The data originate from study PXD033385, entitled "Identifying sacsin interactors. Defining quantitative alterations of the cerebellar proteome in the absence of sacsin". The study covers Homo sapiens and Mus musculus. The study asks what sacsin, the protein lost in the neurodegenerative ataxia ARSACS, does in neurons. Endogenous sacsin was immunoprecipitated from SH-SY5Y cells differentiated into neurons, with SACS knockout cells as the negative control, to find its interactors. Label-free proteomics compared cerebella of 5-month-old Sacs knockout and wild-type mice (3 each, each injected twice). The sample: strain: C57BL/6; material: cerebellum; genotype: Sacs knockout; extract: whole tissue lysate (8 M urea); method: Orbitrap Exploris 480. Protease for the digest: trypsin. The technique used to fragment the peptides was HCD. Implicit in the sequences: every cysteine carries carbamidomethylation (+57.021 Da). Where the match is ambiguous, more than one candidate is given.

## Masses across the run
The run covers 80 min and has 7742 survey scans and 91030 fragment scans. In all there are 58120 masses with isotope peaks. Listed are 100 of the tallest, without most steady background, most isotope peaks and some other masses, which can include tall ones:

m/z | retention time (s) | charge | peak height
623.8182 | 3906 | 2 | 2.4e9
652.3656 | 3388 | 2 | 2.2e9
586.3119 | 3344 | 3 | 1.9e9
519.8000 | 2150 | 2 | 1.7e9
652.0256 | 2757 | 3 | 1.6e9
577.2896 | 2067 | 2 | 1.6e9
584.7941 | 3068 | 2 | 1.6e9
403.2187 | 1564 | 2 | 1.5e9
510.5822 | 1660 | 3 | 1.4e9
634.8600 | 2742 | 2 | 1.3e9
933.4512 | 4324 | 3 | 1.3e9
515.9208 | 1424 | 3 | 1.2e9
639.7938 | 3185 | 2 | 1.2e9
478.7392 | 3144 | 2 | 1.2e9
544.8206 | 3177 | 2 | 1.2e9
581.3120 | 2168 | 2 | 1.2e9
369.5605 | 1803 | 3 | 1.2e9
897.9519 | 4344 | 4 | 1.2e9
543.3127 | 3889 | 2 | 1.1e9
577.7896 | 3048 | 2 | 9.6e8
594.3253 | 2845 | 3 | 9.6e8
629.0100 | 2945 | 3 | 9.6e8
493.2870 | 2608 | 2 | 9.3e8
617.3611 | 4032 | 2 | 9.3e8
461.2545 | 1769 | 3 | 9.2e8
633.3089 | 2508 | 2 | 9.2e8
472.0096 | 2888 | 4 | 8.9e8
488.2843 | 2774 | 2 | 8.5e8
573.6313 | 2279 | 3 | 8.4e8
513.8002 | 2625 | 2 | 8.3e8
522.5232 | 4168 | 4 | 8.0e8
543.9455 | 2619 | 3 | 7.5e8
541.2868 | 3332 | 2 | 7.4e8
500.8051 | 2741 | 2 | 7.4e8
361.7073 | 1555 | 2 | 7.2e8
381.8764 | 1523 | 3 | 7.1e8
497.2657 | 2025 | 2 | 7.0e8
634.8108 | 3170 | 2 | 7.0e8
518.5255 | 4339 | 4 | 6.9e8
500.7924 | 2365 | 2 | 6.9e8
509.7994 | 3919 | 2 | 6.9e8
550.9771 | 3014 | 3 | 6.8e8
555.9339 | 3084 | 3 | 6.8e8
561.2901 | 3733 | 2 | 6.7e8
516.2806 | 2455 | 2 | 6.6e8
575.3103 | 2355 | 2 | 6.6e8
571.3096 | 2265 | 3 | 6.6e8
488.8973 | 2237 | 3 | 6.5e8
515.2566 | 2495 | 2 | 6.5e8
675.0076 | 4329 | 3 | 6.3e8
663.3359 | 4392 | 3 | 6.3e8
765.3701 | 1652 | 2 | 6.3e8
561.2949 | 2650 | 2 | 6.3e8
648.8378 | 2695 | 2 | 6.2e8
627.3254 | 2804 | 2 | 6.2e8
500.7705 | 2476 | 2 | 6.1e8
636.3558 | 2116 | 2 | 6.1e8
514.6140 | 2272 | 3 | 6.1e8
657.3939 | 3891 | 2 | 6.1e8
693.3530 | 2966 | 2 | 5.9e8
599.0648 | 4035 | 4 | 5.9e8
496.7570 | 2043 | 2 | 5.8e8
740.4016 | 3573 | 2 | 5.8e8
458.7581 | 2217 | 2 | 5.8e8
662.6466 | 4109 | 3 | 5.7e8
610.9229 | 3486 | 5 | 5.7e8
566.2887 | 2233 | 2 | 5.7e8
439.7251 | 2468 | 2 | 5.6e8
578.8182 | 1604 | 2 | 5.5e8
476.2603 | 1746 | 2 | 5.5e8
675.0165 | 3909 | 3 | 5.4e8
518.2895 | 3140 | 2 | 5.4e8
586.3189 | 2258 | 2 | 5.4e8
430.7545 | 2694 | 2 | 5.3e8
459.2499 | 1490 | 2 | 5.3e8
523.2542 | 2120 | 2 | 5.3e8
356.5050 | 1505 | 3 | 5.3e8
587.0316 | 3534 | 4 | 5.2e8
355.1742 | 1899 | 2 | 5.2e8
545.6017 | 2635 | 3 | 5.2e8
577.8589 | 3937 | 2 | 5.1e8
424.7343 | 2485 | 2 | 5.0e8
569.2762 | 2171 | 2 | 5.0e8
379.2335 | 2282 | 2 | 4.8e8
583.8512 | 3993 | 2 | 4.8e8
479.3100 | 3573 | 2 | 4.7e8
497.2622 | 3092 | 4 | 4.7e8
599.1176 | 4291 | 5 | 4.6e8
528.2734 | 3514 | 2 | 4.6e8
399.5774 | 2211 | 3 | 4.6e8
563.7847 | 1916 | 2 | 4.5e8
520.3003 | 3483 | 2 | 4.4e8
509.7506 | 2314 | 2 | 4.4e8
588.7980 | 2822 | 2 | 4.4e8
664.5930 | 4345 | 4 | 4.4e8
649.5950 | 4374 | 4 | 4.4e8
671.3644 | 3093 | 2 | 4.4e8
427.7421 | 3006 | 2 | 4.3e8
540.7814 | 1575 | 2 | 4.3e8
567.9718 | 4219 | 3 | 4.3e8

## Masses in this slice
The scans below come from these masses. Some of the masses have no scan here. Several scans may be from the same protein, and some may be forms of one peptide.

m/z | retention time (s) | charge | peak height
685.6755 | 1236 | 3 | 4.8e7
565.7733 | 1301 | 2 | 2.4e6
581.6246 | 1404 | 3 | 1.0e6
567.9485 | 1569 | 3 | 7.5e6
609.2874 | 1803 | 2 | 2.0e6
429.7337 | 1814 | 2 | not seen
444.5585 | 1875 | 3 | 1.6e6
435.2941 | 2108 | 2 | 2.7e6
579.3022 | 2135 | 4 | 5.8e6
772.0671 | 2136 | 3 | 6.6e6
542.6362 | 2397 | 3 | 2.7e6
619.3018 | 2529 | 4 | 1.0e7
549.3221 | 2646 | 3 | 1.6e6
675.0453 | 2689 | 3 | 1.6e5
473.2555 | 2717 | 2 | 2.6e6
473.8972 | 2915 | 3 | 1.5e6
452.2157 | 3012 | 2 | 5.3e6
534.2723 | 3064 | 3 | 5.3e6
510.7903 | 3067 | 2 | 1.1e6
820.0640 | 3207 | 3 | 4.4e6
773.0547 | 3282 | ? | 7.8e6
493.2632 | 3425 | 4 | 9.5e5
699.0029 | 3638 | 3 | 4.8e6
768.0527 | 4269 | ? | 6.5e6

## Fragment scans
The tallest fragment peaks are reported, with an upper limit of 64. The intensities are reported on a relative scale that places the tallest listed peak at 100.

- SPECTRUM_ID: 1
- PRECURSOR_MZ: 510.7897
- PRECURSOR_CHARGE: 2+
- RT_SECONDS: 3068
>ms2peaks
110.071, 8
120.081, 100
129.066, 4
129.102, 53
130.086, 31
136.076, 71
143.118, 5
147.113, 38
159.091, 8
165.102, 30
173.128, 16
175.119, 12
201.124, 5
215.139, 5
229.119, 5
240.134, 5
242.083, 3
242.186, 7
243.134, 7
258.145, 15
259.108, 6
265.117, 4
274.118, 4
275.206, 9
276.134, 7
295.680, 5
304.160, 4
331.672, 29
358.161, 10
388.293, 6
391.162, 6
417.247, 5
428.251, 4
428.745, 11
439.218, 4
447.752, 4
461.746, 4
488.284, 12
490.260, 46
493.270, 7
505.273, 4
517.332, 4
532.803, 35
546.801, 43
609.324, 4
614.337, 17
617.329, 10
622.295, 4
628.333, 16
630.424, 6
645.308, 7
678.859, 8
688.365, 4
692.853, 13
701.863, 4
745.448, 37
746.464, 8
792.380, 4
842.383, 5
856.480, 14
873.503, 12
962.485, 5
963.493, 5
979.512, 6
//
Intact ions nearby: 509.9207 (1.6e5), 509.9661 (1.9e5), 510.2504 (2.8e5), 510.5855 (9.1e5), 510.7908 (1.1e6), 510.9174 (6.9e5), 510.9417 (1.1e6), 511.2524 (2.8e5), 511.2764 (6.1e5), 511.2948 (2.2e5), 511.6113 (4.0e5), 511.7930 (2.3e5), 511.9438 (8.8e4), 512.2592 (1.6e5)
Peptide matches: {"FQDIEKIK": "strong"}
Fragment annotation: 120.081 is F immonium | 129.102 is y1-H2O | 130.086 is y1-NH3 | 147.113 is y1 | 242.186 is y2-H2O | 259.108 is b2-NH3 | 276.134 is b2 | 358.161 is internal DIE | 388.293 is y3 | 391.162 is b3 | 428.251 is y7-H2O 2+ | 428.745 is y7-NH3 2+ | 517.332 is y4 | 630.424 is y5 | 745.448 is y6 | 856.480 is y7-NH3 | 873.503 is y7

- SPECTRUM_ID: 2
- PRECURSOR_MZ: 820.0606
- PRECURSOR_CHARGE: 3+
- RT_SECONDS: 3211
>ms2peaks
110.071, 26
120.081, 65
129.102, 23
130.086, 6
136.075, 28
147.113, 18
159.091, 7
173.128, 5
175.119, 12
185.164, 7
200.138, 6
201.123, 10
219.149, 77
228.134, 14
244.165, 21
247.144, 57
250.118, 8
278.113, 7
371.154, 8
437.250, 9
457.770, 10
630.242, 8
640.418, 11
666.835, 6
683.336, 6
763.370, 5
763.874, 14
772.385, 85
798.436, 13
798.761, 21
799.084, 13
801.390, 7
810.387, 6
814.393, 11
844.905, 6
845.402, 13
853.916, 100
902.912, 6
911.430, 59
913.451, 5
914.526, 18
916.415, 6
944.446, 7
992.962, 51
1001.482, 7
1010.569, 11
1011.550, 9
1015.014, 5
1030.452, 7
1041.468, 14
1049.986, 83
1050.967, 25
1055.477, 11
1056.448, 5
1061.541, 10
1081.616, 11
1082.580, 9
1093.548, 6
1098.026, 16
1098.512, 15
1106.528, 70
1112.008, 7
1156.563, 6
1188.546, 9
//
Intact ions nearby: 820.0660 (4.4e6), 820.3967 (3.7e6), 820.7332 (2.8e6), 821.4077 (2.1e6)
Peptide matches: {"FVINYDYPNSSEDYIHRIGR": "strong"}
Fragment annotation: 110.071 is H immonium | 120.081 is F immonium | 136.075 is Y immonium | 175.119 is y1 | 200.138 is internal IN-CO | 219.149 is a2 | 228.134 is internal IN | 247.144 is b2 | 250.118 is internal NY-CO | 278.113 is internal NY | 457.770 is y7 2+ | 666.835 is y11 2+ | 763.874 is y13-NH3 2+ | 772.385 is y13 2+ | 814.393 is parent-NH3 3+ | 844.905 is y14-H2O 2+ | 845.402 is y14-NH3 2+ | 853.916 is y14 2+ | 902.912 is y15-NH3 2+ | 911.430 is y15 2+ | 914.526 is y7 | 992.962 is y16 2+ | 1011.550 is y8-H2O | 1041.468 is y17-NH3 2+ | 1049.986 is y17 2+ | 1106.528 is y18 2+

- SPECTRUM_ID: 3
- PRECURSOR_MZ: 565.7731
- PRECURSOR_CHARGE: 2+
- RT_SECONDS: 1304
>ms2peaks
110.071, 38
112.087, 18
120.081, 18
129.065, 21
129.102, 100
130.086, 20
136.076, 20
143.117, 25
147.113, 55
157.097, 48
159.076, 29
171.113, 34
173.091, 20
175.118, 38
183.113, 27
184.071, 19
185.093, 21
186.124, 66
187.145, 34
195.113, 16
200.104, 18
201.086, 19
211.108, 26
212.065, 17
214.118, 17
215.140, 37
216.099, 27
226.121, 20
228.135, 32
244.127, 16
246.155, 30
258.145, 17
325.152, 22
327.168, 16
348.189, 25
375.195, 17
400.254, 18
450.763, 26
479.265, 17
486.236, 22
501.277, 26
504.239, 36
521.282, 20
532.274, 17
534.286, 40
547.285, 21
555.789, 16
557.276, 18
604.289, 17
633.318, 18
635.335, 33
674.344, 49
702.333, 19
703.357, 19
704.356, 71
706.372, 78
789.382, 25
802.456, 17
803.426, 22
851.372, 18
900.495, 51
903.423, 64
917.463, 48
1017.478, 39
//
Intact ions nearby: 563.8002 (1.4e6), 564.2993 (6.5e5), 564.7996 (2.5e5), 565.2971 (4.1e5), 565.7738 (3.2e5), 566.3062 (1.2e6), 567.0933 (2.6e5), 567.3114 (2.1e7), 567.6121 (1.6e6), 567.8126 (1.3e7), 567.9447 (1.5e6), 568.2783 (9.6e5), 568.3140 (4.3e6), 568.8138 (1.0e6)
Peptide matches: {"LNNDGLEEAR": "very strong"}
Fragment annotation: 112.087 is R-NH3 immonium | 175.118 is y1 | 211.108 is b2-NH3 | 228.135 is b2 | 246.155 is y2 | 325.152 is b3-NH3 | 375.195 is y3 | 486.236 is y4-H2O | 504.239 is y4 | 674.344 is y6 | 789.382 is y7 | 903.423 is y8 | 1017.478 is y9

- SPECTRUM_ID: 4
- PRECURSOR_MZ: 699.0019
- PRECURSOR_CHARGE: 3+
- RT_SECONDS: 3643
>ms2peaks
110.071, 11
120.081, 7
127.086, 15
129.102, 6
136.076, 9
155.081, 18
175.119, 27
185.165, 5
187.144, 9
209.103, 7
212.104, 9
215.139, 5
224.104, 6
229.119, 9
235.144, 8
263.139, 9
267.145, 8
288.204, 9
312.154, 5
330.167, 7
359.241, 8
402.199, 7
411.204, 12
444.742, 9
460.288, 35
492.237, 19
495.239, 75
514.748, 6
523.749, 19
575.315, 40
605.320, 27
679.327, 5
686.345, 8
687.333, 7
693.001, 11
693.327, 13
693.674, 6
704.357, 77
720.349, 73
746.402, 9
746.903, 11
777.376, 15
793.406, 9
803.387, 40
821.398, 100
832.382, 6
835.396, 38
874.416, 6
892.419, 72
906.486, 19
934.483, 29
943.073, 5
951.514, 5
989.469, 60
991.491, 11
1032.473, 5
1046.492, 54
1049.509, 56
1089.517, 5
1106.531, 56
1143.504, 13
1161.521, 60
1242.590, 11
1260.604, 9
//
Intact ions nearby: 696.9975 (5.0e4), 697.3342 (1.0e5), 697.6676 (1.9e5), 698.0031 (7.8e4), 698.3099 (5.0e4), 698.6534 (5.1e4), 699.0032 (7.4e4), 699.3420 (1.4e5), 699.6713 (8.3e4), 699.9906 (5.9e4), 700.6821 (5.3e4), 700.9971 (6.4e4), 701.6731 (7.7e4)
Peptide matches: {"RFGMLDTIDGPGMEDTALR": "very strong"}
Fragment annotation: 120.081 is F immonium | 127.086 is internal GP-CO | 155.081 is internal GP | 175.119 is y1 | 187.144 is internal TI-CO | 212.104 is internal GPG | 215.139 is internal TI | 229.119 is internal LD | 288.204 is y2 | 312.154 is internal LDT-H2O | 330.167 is internal LDT | 359.241 is y3 | 402.199 is b7-H2O 2+ | 411.204 is b7 2+ | 460.288 is y4 | 492.237 is b4 | 495.239 is y9 2+ | 514.748 is y10-H2O 2+ | 523.749 is y10 2+ | 575.315 is y5 | 605.320 is b5 | 679.327 is y13-H2O 2+ | 686.345 is y6-H2O | 687.333 is y6-NH3 | 693.001 is parent-H2O 3+ | 693.327 is parent-NH3 3+ | 704.357 is y6 | 720.349 is b6 | 793.406 is a7 | 803.387 is b7-H2O | 821.398 is b7 | 835.396 is y7 | 874.416 is y8-H2O | 892.419 is y8 | 906.486 is a8 | 934.483 is b8 | 989.469 is y9 | 1032.473 is b9-NH3 | 1046.492 is y10 | 1049.509 is b9 | 1106.531 is b10 | 1143.504 is y11-H2O | 1161.521 is y11 | 1242.590 is b12-H2O | 1260.604 is b12

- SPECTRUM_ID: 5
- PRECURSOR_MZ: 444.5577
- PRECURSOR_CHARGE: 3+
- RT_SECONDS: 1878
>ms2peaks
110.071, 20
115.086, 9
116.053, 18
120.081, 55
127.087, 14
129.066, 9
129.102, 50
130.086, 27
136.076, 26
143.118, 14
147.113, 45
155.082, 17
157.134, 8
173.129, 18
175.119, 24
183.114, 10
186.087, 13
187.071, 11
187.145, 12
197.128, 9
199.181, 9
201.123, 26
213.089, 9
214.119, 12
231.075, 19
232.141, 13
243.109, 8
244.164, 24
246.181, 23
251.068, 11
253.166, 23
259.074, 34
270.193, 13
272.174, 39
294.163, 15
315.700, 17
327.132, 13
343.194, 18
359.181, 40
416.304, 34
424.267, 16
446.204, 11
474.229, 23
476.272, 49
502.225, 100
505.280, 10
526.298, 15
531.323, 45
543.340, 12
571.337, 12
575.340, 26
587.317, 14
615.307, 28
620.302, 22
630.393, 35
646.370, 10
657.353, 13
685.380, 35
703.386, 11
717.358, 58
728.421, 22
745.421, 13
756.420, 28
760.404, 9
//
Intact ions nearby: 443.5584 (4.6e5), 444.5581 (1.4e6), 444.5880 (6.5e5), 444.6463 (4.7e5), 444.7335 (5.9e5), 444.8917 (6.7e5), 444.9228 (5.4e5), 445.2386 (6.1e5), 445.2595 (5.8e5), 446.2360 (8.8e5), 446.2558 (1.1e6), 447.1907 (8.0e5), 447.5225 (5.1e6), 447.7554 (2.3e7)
Peptide matches: {"SREELPDNFPK": "very strong"}
Fragment annotation: 120.081 is F immonium | 129.102 is y1-H2O | 130.086 is y1-NH3 | 147.113 is y1 | 244.164 is y2 | 327.132 is internal PDN | 359.181 is y6 2+ | 474.229 is a4 | 502.225 is b4 | 505.280 is y4 | 587.317 is a5 | 615.307 is b5 | 620.302 is y5 | 717.358 is y6
Probably co-isolated: LRPGFGGAVTEVK, charge 3, m/z 444.25; its peaks: 246.181 is y2 | 270.193 is b2 | 424.267 is b4 | 476.272 is y4 | 571.337 is b5 | 575.340 is y5 | 685.380 is b7

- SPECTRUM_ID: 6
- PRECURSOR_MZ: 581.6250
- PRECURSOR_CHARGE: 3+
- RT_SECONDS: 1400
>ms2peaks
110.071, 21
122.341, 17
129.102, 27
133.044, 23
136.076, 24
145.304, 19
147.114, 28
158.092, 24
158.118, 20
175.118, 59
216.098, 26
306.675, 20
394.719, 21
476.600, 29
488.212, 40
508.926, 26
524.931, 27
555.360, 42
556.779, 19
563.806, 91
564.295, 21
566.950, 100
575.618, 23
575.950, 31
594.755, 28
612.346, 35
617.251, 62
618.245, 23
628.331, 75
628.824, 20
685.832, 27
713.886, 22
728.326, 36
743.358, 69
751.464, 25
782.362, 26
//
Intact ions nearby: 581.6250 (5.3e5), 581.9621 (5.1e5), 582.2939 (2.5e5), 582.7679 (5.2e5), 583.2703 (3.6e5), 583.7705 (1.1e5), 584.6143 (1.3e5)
Peptide matches: {"TRDDEPTCGRPLGIR": "strong"}
Fragment annotation: 133.044 is C(cam) immonium | 158.092 is y1-NH3 | 175.118 is y1 | 488.212 is b4 | 555.360 is y5 | 563.806 is y10 2+ | 575.618 is parent-H2O 3+ | 575.950 is parent-NH3 3+ | 594.755 is b10 2+ | 617.251 is b5 | 628.331 is y11 2+ | 743.358 is y13 2+

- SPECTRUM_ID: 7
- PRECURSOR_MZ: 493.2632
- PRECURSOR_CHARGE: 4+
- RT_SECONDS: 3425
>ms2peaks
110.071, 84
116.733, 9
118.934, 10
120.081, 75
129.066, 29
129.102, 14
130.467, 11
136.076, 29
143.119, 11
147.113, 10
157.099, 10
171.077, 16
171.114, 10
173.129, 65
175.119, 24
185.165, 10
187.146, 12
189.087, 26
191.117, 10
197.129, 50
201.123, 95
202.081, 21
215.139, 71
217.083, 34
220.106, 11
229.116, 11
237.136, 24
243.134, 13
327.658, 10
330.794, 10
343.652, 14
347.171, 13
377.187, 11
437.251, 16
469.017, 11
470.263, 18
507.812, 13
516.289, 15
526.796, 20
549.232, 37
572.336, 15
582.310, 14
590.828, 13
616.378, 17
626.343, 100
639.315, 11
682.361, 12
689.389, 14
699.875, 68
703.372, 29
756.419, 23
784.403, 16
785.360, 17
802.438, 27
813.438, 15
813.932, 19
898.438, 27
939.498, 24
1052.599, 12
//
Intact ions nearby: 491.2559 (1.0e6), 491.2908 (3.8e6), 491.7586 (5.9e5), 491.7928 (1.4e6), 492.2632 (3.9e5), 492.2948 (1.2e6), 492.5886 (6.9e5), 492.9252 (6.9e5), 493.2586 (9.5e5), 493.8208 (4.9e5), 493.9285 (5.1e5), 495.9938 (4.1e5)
Peptide matches: {"EITDLFAQLHVSSRPEK": "very strong"}
Fragment annotation: 110.071 is H immonium | 120.081 is F immonium | 129.102 is y1-H2O | 147.113 is y1 | 189.087 is internal TD-CO | 201.123 is internal DL-CO | 215.139 is a2 | 217.083 is internal TD | 229.116 is internal DL | 237.136 is internal HV | 243.134 is b2 | 347.171 is internal FAQ | 437.251 is internal LHVS | 526.796 is y9 2+ | 582.310 is y10-NH3 2+ | 590.828 is y10 2+ | 626.343 is y11 2+ | 699.875 is y12 2+ | 703.372 is y6 | 756.419 is y13 2+ | 802.438 is y7 | 813.932 is y14 2+ | 939.498 is y8

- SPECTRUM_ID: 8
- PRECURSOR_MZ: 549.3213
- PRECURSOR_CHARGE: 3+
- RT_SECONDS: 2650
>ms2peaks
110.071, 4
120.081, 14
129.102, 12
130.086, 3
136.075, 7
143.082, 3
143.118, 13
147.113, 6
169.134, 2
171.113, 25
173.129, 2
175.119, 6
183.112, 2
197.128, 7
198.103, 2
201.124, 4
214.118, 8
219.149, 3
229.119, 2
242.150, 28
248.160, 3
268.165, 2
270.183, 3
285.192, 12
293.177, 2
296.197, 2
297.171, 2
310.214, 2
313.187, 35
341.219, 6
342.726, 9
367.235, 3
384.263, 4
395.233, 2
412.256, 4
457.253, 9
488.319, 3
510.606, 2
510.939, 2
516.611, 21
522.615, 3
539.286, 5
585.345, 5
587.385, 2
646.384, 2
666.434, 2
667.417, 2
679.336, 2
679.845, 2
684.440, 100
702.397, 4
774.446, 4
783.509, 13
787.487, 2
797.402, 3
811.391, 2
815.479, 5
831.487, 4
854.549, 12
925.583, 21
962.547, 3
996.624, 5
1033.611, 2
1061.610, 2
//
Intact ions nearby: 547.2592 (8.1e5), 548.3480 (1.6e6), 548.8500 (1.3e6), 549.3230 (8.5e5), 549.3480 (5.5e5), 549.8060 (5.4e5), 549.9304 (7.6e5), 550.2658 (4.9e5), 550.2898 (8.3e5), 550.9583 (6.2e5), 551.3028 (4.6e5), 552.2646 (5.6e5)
Peptide matches: {"RFIPTSIFVKPQGR": "moderate"}
Fragment annotation: 120.081 is F immonium | 175.119 is y1 | 293.177 is y5 2+ | 457.253 is y4 | 585.345 is y5 | 702.397 is b6 | 787.487 is a7 | 815.479 is b7 | 831.487 is y7 | 962.547 is b8 | 1061.610 is b9
Probably co-isolated: VAAAVPVIISR, charge 2, m/z 548.35; its peaks: 171.113 is b2 | 242.150 is b3 | 313.187 is b4 | 412.256 is b5 | 488.319 is y4 | 587.385 is y5 | 684.440 is y6 | 783.509 is y7 | 854.549 is y8 | 925.583 is y9 | 996.624 is y10

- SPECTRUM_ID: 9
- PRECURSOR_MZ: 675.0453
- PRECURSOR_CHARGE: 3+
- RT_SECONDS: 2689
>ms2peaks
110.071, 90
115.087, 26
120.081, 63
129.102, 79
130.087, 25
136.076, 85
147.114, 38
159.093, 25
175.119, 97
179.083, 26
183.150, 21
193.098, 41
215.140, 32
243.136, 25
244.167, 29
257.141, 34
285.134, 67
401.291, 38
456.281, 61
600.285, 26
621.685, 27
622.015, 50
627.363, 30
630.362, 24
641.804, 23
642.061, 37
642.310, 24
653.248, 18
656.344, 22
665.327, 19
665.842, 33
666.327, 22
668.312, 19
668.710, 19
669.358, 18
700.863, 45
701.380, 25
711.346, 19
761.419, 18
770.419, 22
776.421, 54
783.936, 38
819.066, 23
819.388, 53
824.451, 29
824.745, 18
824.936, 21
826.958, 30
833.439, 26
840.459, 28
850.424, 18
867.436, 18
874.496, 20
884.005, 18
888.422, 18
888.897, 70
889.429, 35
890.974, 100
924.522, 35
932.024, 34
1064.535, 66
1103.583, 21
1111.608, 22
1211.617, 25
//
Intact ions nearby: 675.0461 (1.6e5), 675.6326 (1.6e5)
Peptide matches: {"AAPLLRPGGYDRGLEPLAR with an M+1 precursor": "weak"}
Fragment annotation: 115.087 is a2 | 136.076 is Y immonium | 175.119 is y1 | 456.281 is y8 2+ | 627.363 is y17 3+ | 668.710 is parent-H2O 3+ | 770.419 is y14-NH3 2+ | 783.936 is b15 2+ | 826.958 is y15-NH3 2+ | 924.522 is b18 2+ | 932.024 is y17-NH3 2+ | 1111.608 is b11

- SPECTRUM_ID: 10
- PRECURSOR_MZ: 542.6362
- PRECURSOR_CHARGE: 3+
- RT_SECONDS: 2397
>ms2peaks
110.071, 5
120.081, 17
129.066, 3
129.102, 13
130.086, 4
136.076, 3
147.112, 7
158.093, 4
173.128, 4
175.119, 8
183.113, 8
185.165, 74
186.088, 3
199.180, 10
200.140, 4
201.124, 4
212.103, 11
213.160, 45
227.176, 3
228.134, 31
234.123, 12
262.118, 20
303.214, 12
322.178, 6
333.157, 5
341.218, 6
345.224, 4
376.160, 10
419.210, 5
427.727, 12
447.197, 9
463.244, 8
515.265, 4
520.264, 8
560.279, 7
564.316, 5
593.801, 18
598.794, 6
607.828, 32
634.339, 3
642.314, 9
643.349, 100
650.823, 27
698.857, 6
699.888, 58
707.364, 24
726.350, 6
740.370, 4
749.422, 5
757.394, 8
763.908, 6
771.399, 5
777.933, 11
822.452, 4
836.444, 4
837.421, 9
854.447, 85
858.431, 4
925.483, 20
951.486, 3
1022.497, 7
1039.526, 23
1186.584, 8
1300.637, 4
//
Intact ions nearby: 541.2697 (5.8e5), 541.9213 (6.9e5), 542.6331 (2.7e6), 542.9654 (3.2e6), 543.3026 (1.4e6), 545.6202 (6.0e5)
Peptide matches: {"AGVLASLRSPEAEAVR": "very strong"}
Fragment annotation: 129.066 is b2 | 158.093 is y1-NH3 | 175.119 is y1 | 200.140 is a3 | 228.134 is b3 | 341.218 is b4 | 345.224 is y3 | 564.316 is y10 2+ | 607.828 is y11 2+ | 634.339 is y12-H2O 2+ | 643.349 is y12 2+ | 699.888 is y13 2+ | 749.422 is y14 2+ | 771.399 is y7 | 777.933 is y15 2+ | 858.431 is y8
Probably co-isolated: VLINFNAPNPQDRK, charge 3, m/z 542.63; its peaks: 147.112 is y1 | 213.160 is b2 | 303.214 is y2 | 757.394 is y6 | 854.447 is y7 | 925.483 is y8 | 1039.526 is y9 | 1300.637 is y11

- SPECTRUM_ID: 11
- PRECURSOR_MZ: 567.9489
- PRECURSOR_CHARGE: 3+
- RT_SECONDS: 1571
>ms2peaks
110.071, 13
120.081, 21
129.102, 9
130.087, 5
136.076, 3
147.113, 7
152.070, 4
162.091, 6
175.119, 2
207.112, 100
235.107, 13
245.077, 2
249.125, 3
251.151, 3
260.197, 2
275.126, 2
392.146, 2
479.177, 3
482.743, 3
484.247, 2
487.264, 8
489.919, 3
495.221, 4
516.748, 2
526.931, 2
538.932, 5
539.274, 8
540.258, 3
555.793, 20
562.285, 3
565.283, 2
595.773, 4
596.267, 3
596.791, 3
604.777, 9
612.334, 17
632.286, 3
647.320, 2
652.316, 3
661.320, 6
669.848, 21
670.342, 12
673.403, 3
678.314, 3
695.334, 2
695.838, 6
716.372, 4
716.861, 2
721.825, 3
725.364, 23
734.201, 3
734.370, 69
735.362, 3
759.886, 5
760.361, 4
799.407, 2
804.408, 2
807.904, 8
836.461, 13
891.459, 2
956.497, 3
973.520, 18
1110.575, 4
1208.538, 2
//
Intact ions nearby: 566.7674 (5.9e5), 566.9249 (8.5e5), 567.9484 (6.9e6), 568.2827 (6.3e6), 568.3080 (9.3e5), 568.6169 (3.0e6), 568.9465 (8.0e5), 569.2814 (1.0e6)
Peptide matches: {"SFEDIHHYREQIK": "very strong"}
Fragment annotation: 110.071 is H immonium | 120.081 is F immonium | 129.102 is y1-H2O | 130.087 is y1-NH3 | 136.076 is Y immonium | 147.113 is y1 | 207.112 is a2 | 235.107 is b2 | 245.077 is internal ED | 251.151 is internal IH | 260.197 is y2 | 275.126 is internal HH | 392.146 is internal FED | 479.177 is b4 | 487.264 is y7 2+ | 489.919 is y11 3+ | 495.221 is internal EDIH | 555.793 is y8 2+ | 612.334 is y9 2+ | 669.848 is y10 2+ | 673.403 is y5 | 721.825 is b11 2+ | 725.364 is y11-H2O 2+ | 734.370 is y11 2+ | 807.904 is y12 2+ | 836.461 is y6 | 956.497 is y7-NH3 | 973.520 is y7 | 1110.575 is y8

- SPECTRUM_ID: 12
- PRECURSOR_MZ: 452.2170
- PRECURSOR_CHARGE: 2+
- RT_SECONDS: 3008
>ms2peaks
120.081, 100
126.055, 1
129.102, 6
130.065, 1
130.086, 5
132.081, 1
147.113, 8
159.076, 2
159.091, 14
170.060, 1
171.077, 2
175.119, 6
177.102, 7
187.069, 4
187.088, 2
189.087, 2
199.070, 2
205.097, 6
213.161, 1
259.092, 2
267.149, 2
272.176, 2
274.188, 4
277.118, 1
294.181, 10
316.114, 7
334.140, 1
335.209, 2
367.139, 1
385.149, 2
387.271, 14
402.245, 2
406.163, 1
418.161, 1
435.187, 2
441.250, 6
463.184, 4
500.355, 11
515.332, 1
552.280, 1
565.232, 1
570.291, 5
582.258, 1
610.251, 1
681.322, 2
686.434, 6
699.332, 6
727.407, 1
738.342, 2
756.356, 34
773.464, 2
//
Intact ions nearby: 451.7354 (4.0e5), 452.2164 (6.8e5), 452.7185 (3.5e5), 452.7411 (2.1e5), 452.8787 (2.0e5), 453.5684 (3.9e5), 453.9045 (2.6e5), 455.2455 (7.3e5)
Peptide matches: {"FGEEFFK": "very strong"}
Fragment annotation: 120.081 is F immonium | 129.102 is y1-H2O | 130.086 is y1-NH3 | 147.113 is y1 | 177.102 is a2 | 187.088 is b2-H2O | 205.097 is b2 | 259.092 is internal EE | 277.118 is internal EF | 294.181 is y2 | 316.114 is internal GEE | 334.140 is b3 | 406.163 is internal EEF | 435.187 is a4 | 441.250 is y3 | 463.184 is b4 | 552.280 is y4-H2O | 570.291 is y4 | 582.258 is a5 | 610.251 is b5 | 681.322 is y5-H2O | 699.332 is y5 | 738.342 is y6-H2O | 756.356 is y6
Probably co-isolated: ESWILVR, charge 2, m/z 451.76; its peaks: 175.119 is y1 | 274.188 is y2 | 387.271 is y3 | 500.355 is y4 | 686.434 is y5 | 773.464 is y6

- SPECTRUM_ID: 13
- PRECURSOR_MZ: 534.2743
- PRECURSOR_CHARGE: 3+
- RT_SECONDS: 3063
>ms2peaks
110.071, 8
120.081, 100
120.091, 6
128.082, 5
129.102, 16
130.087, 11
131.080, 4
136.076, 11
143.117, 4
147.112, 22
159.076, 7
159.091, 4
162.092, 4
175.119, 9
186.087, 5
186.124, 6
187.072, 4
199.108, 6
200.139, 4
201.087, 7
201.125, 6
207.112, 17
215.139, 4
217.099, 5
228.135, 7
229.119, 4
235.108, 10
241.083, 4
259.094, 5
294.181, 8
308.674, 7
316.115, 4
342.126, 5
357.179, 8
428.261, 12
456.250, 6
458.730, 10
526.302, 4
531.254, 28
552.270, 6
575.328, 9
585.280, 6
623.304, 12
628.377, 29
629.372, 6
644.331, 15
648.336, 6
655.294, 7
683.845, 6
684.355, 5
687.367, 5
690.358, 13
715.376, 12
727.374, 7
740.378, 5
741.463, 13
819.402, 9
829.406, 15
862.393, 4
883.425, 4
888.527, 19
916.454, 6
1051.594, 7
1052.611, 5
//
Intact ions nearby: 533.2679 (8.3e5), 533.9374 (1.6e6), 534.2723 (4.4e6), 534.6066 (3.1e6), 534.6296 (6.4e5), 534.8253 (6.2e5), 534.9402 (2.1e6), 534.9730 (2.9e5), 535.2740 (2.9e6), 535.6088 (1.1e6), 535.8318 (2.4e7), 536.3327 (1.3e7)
Peptide matches: {"FSADEYFIPREVK": "strong"}
Fragment annotation: 120.081 is F immonium | 129.102 is y1-H2O | 130.087 is y1-NH3 | 131.080 is internal SA-CO | 136.076 is Y immonium | 147.112 is y1 | 159.076 is internal SA | 187.072 is internal AD | 201.125 is internal EV-CO | 207.112 is a2 | 217.099 is b2-H2O | 229.119 is internal EV | 235.108 is b2 | 316.115 is internal ADE | 526.302 is y8 2+ | 628.377 is y5 | 648.336 is y10 2+ | 683.845 is y11 2+ | 727.374 is y12 2+ | 741.463 is y6 | 888.527 is y7 | 1051.594 is y8

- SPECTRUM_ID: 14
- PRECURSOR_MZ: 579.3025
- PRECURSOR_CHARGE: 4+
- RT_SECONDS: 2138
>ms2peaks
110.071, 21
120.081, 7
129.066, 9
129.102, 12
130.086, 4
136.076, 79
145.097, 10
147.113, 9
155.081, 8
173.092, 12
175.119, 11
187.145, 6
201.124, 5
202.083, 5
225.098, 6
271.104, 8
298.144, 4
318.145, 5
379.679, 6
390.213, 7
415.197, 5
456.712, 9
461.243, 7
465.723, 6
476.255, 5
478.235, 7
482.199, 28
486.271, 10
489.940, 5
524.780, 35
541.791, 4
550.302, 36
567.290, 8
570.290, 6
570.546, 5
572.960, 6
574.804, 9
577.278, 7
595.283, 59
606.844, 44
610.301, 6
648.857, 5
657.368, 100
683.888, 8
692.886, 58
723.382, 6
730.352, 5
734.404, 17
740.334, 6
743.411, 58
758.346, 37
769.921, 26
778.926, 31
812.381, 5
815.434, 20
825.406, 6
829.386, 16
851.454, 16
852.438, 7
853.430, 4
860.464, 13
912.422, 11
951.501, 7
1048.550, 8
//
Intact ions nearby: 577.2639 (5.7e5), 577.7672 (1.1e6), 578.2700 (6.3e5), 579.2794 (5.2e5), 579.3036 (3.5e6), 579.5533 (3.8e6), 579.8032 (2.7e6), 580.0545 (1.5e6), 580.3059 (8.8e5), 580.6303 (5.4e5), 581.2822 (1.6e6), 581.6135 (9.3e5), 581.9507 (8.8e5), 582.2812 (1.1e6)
Peptide matches: {"HSQELYATATLQRPGSLAAGSR": "very strong"}
Fragment annotation: 110.071 is H immonium | 129.066 is internal AG | 136.076 is Y immonium | 145.097 is internal AT-CO | 155.081 is internal PG | 173.092 is internal AT | 175.119 is y1 | 201.124 is internal SL | 225.098 is b2 | 298.144 is b5 2+ | 379.679 is b6 2+ | 390.213 is y4 | 415.197 is b7 2+ | 456.712 is b8-H2O 2+ | 461.243 is y5 | 465.723 is b8 2+ | 482.199 is b4 | 486.271 is y10 2+ | 541.791 is y11-NH3 2+ | 550.302 is y11 2+ | 567.290 is a5 | 574.804 is parent-H2O 4+ | 577.278 is b5-H2O | 595.283 is b5 | 606.844 is y12 2+ | 648.857 is y13-NH3 2+ | 657.368 is y13 2+ | 683.888 is y14-H2O 2+ | 692.886 is y14 2+ | 730.352 is a6 | 734.404 is y15-H2O 2+ | 740.334 is b6-H2O | 743.411 is y15 2+ | 758.346 is b6 | 769.921 is y16-H2O 2+ | 778.926 is y16 2+ | 815.434 is y9 | 829.386 is b7 | 851.454 is y17-H2O 2+ | 860.464 is y17 2+ | 912.422 is b8-H2O

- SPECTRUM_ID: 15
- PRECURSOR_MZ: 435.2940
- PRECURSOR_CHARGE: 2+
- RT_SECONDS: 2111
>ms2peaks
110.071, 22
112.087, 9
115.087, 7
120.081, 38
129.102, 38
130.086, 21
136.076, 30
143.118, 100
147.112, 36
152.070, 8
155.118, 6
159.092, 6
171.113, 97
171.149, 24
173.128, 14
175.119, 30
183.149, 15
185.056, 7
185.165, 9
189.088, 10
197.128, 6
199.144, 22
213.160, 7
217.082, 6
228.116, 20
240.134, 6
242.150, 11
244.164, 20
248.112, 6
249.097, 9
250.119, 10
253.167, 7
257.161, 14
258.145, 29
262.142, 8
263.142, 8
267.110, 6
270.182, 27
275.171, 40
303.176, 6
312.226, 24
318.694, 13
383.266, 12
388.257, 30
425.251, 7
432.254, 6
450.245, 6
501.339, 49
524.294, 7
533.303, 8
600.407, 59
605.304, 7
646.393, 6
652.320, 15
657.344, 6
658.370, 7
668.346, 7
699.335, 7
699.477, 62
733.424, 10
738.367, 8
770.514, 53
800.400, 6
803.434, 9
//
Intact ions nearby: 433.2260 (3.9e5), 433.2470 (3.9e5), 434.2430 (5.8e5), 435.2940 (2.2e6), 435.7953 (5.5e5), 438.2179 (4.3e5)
Peptide matches: {"VAVVLIQK": "very strong"}
Fragment annotation: 129.102 is y1-H2O | 130.086 is y1-NH3 | 143.118 is a2 | 147.112 is y1 | 171.113 is b2 | 171.149 is internal VV-CO | 185.165 is internal VL-CO | 199.144 is internal VV | 213.160 is internal VL | 242.150 is internal IQ | 257.161 is y2-H2O | 258.145 is y2-NH3 | 270.182 is b3 | 275.171 is y2 | 312.226 is internal VVL | 383.266 is internal AVVL | 388.257 is y3 | 501.339 is y4 | 600.407 is y5 | 699.477 is y6 | 770.514 is y7

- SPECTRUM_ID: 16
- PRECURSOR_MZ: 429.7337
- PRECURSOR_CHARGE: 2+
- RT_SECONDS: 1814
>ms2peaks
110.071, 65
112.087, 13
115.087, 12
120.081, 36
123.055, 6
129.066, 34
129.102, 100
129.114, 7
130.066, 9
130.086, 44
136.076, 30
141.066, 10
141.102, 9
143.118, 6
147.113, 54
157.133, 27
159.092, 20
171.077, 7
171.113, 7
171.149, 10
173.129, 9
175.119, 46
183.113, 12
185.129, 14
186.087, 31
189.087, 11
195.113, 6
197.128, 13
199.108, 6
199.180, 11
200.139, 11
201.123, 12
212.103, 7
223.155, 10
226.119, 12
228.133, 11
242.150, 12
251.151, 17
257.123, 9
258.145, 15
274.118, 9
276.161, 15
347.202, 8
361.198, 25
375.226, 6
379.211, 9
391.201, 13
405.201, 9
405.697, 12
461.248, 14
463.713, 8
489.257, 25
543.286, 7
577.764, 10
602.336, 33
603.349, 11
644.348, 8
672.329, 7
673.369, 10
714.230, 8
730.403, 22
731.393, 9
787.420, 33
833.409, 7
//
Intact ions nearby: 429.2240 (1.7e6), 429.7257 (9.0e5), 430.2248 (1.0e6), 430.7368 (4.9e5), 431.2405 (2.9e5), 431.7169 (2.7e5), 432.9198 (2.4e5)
Peptide matches: {"AGGALQWR": "very strong"}
Fragment annotation: 112.087 is R-NH3 immonium | 129.066 is b2 | 129.114 is R immonium | 159.092 is W immonium | 175.119 is y1 | 186.087 is b3 | 242.150 is internal GAL | 257.123 is b4 | 361.198 is y2 | 489.257 is y3 | 602.336 is y4 | 673.369 is y5 | 730.403 is y6 | 787.420 is y7

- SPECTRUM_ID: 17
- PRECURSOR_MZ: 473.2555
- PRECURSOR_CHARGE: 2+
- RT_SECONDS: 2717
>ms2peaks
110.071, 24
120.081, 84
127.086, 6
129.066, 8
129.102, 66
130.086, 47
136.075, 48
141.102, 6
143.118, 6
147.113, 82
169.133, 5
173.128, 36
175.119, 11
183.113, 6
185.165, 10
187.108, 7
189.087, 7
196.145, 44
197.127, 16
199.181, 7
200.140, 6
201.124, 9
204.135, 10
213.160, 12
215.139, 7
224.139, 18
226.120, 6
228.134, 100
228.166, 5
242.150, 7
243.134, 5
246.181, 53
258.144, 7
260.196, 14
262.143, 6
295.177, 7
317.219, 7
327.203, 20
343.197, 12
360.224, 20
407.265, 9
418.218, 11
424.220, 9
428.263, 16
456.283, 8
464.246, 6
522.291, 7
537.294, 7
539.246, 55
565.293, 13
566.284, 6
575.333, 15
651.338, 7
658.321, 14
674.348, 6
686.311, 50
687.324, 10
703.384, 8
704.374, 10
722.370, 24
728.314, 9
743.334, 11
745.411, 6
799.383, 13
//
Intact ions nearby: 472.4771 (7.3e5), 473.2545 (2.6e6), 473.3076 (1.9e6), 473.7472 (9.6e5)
Peptide matches: {"QLAE(-h2o)DFLK": "very weak"}
Fragment annotation: 120.081 is F immonium | 129.102 is y1-H2O | 130.086 is y1-NH3 | 147.113 is y1 | 224.139 is b2-H2O | 242.150 is b2 | 260.196 is y2 | 295.177 is b3-H2O | 407.265 is y3 | 424.220 is b4 | 464.246 is parent-H2O 2+ | 522.291 is y4 | 539.246 is b5 | 658.321 is a6 | 686.311 is b6

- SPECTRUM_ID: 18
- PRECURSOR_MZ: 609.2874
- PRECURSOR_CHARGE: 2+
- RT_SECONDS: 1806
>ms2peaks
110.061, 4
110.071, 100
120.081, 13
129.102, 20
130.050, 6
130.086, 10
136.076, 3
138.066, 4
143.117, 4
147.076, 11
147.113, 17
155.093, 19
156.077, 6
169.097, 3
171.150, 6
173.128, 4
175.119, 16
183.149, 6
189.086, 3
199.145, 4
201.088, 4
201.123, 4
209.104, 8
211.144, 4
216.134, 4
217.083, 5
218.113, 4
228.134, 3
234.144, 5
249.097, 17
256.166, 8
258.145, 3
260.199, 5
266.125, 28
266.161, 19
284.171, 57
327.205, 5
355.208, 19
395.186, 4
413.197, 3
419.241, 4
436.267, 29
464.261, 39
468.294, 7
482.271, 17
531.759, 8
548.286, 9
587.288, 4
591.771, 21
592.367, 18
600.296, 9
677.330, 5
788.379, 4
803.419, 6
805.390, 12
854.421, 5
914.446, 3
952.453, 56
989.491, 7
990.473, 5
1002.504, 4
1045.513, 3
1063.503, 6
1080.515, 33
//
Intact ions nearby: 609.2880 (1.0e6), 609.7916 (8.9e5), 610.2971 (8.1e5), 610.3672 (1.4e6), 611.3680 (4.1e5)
Peptide matches: {"HQFQELMER": "very strong"}
Fragment annotation: 110.071 is H immonium | 120.081 is F immonium | 175.119 is y1 | 249.097 is b2-NH3 | 266.125 is b2 | 395.186 is b3-H2O | 413.197 is b3 | 531.759 is y8-H2O 2+ | 548.286 is y4 | 677.330 is y5 | 805.390 is y6 | 952.453 is y7 | 1080.515 is y8

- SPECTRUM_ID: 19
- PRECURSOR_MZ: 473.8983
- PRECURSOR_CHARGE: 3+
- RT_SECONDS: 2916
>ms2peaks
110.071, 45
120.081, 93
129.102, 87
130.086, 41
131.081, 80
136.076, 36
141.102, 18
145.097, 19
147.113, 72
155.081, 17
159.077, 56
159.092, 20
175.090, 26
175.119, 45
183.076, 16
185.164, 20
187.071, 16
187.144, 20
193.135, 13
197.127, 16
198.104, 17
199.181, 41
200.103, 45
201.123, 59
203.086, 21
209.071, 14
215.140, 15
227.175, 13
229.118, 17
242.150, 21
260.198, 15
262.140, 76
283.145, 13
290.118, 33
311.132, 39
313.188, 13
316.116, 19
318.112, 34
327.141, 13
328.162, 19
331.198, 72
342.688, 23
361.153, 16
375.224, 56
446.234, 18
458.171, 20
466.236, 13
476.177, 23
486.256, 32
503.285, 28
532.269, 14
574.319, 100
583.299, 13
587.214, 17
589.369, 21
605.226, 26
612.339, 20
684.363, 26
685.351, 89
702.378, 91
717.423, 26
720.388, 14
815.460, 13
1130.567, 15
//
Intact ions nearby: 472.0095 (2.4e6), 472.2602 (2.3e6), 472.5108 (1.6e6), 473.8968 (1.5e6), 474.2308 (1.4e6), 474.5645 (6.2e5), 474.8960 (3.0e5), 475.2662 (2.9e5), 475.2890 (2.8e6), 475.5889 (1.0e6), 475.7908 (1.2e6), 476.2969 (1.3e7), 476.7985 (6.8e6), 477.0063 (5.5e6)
Peptide matches: {"SAMADEIQAQLDK": "very strong"}
Fragment annotation: 129.102 is y1-H2O | 130.086 is y1-NH3 | 131.081 is a2 | 147.113 is y1 | 159.077 is b2 | 175.090 is internal AM-CO | 187.071 is internal AD | 200.103 is internal QA | 201.123 is internal LD-CO | 203.086 is internal AM | 229.118 is internal LD | 242.150 is internal IQ | 262.140 is y2 | 290.118 is b3 | 313.188 is internal IQA | 316.116 is internal ADE | 318.112 is internal MAD | 328.162 is internal QAQ | 342.688 is y6-H2O 2+ | 361.153 is b4 | 375.224 is y3 | 458.171 is b5-H2O | 476.177 is b5 | 486.256 is y4-NH3 | 503.285 is y4 | 574.319 is y5 | 587.214 is b6-H2O | 605.226 is b6 | 684.363 is y6-H2O | 685.351 is y6-NH3 | 702.378 is y6 | 815.460 is y7 | 1130.567 is y10

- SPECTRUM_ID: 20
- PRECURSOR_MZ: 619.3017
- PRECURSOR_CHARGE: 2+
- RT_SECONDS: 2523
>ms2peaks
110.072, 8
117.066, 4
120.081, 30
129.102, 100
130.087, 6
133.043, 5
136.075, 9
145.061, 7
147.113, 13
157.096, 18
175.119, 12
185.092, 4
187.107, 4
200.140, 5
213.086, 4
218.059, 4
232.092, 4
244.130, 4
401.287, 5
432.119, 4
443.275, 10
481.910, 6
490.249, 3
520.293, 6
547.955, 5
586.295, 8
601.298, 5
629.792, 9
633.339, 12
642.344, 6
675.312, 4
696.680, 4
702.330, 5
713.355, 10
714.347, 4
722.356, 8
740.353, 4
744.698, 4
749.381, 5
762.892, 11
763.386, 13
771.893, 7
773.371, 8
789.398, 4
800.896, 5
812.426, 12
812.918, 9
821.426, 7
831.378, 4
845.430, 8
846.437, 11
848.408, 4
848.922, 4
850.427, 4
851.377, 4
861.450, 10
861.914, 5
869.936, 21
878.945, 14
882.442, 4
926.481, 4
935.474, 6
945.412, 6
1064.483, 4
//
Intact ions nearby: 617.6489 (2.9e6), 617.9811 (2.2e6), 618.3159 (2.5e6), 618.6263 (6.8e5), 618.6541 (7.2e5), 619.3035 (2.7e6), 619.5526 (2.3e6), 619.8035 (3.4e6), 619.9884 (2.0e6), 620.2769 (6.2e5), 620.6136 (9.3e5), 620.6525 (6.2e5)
Peptide matches: no peptide assigned

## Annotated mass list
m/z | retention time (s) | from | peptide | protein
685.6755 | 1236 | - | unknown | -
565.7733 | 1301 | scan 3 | LNNDGLEEAR | Bpgm
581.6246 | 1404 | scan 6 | TRDDEPTCGRPLGIR | Apmap
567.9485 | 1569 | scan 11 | SFEDIHHYREQIK | Kras
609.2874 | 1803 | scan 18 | HQFQELMER | Mprip
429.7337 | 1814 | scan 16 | AGGALQWR | Sptbn4
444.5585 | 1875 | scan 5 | SREELPDNFPK | Gucy1a2
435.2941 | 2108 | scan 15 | VAVVLIQK | Trappc11
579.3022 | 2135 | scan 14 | HSQELYATATLQRPGSLAAGSR | Ctnnd2
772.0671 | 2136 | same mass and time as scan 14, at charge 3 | HSQELYATATLQRPGSLAAGSR | Ctnnd2
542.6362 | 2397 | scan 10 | AGVLASLRSPEAEAVR | Sptbn4
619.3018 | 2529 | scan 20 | unknown | -
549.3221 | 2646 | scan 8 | RFIPTSIFVKPQGR (uncertain) | Trappc11, if the peptide is right
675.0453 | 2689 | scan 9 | AAPLLRPGGYDRGLEPLAR with an M+1 precursor (uncertain) | Sptbn4, if the peptide is right
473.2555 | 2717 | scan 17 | QLAE(-h2o)DFLK (only a guess) | Ddx5, if the peptide is right
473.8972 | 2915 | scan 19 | SAMADEIQAQLDK | Sptbn4
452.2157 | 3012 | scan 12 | FGEEFFK | Gucy1a2
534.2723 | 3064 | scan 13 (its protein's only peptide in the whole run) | FSADEYFIPREVK | Zbtb8os (rests on one peptide)
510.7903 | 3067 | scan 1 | FQDIEKIK | Adcy8 (or a close relative)
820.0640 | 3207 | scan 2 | FVINYDYPNSSEDYIHRIGR | Ddx5
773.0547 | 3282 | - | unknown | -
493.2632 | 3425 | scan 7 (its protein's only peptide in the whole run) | EITDLFAQLHVSSRPEK | Fam114a2 (rests on one peptide)
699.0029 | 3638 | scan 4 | RFGMLDTIDGPGMEDTALR | Mprip
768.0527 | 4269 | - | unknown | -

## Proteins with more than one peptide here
- Scans 4 and 18: 2 peptides of Myosin phosphatase Rho-interacting protein (Mprip, Q5SWZ5). These scans cover residues 557-575 and 957-965 of its 2269 residues.
- Scans 5 and 12: 2 peptides of Guanylate cyclase soluble subunit alpha-2 (Gucy1a2, F8VQK3). These scans cover residues 171-177 and 676-686 of its 730 residues.
- Scans 10, 16 and 19: 3 peptides of Spectrin beta chain (Sptbn4, Q8VIE5). These scans cover residues 1012-1019, 1574-1589 and 2009-2021 of its 2561 residues. Scan 9 may belong here too.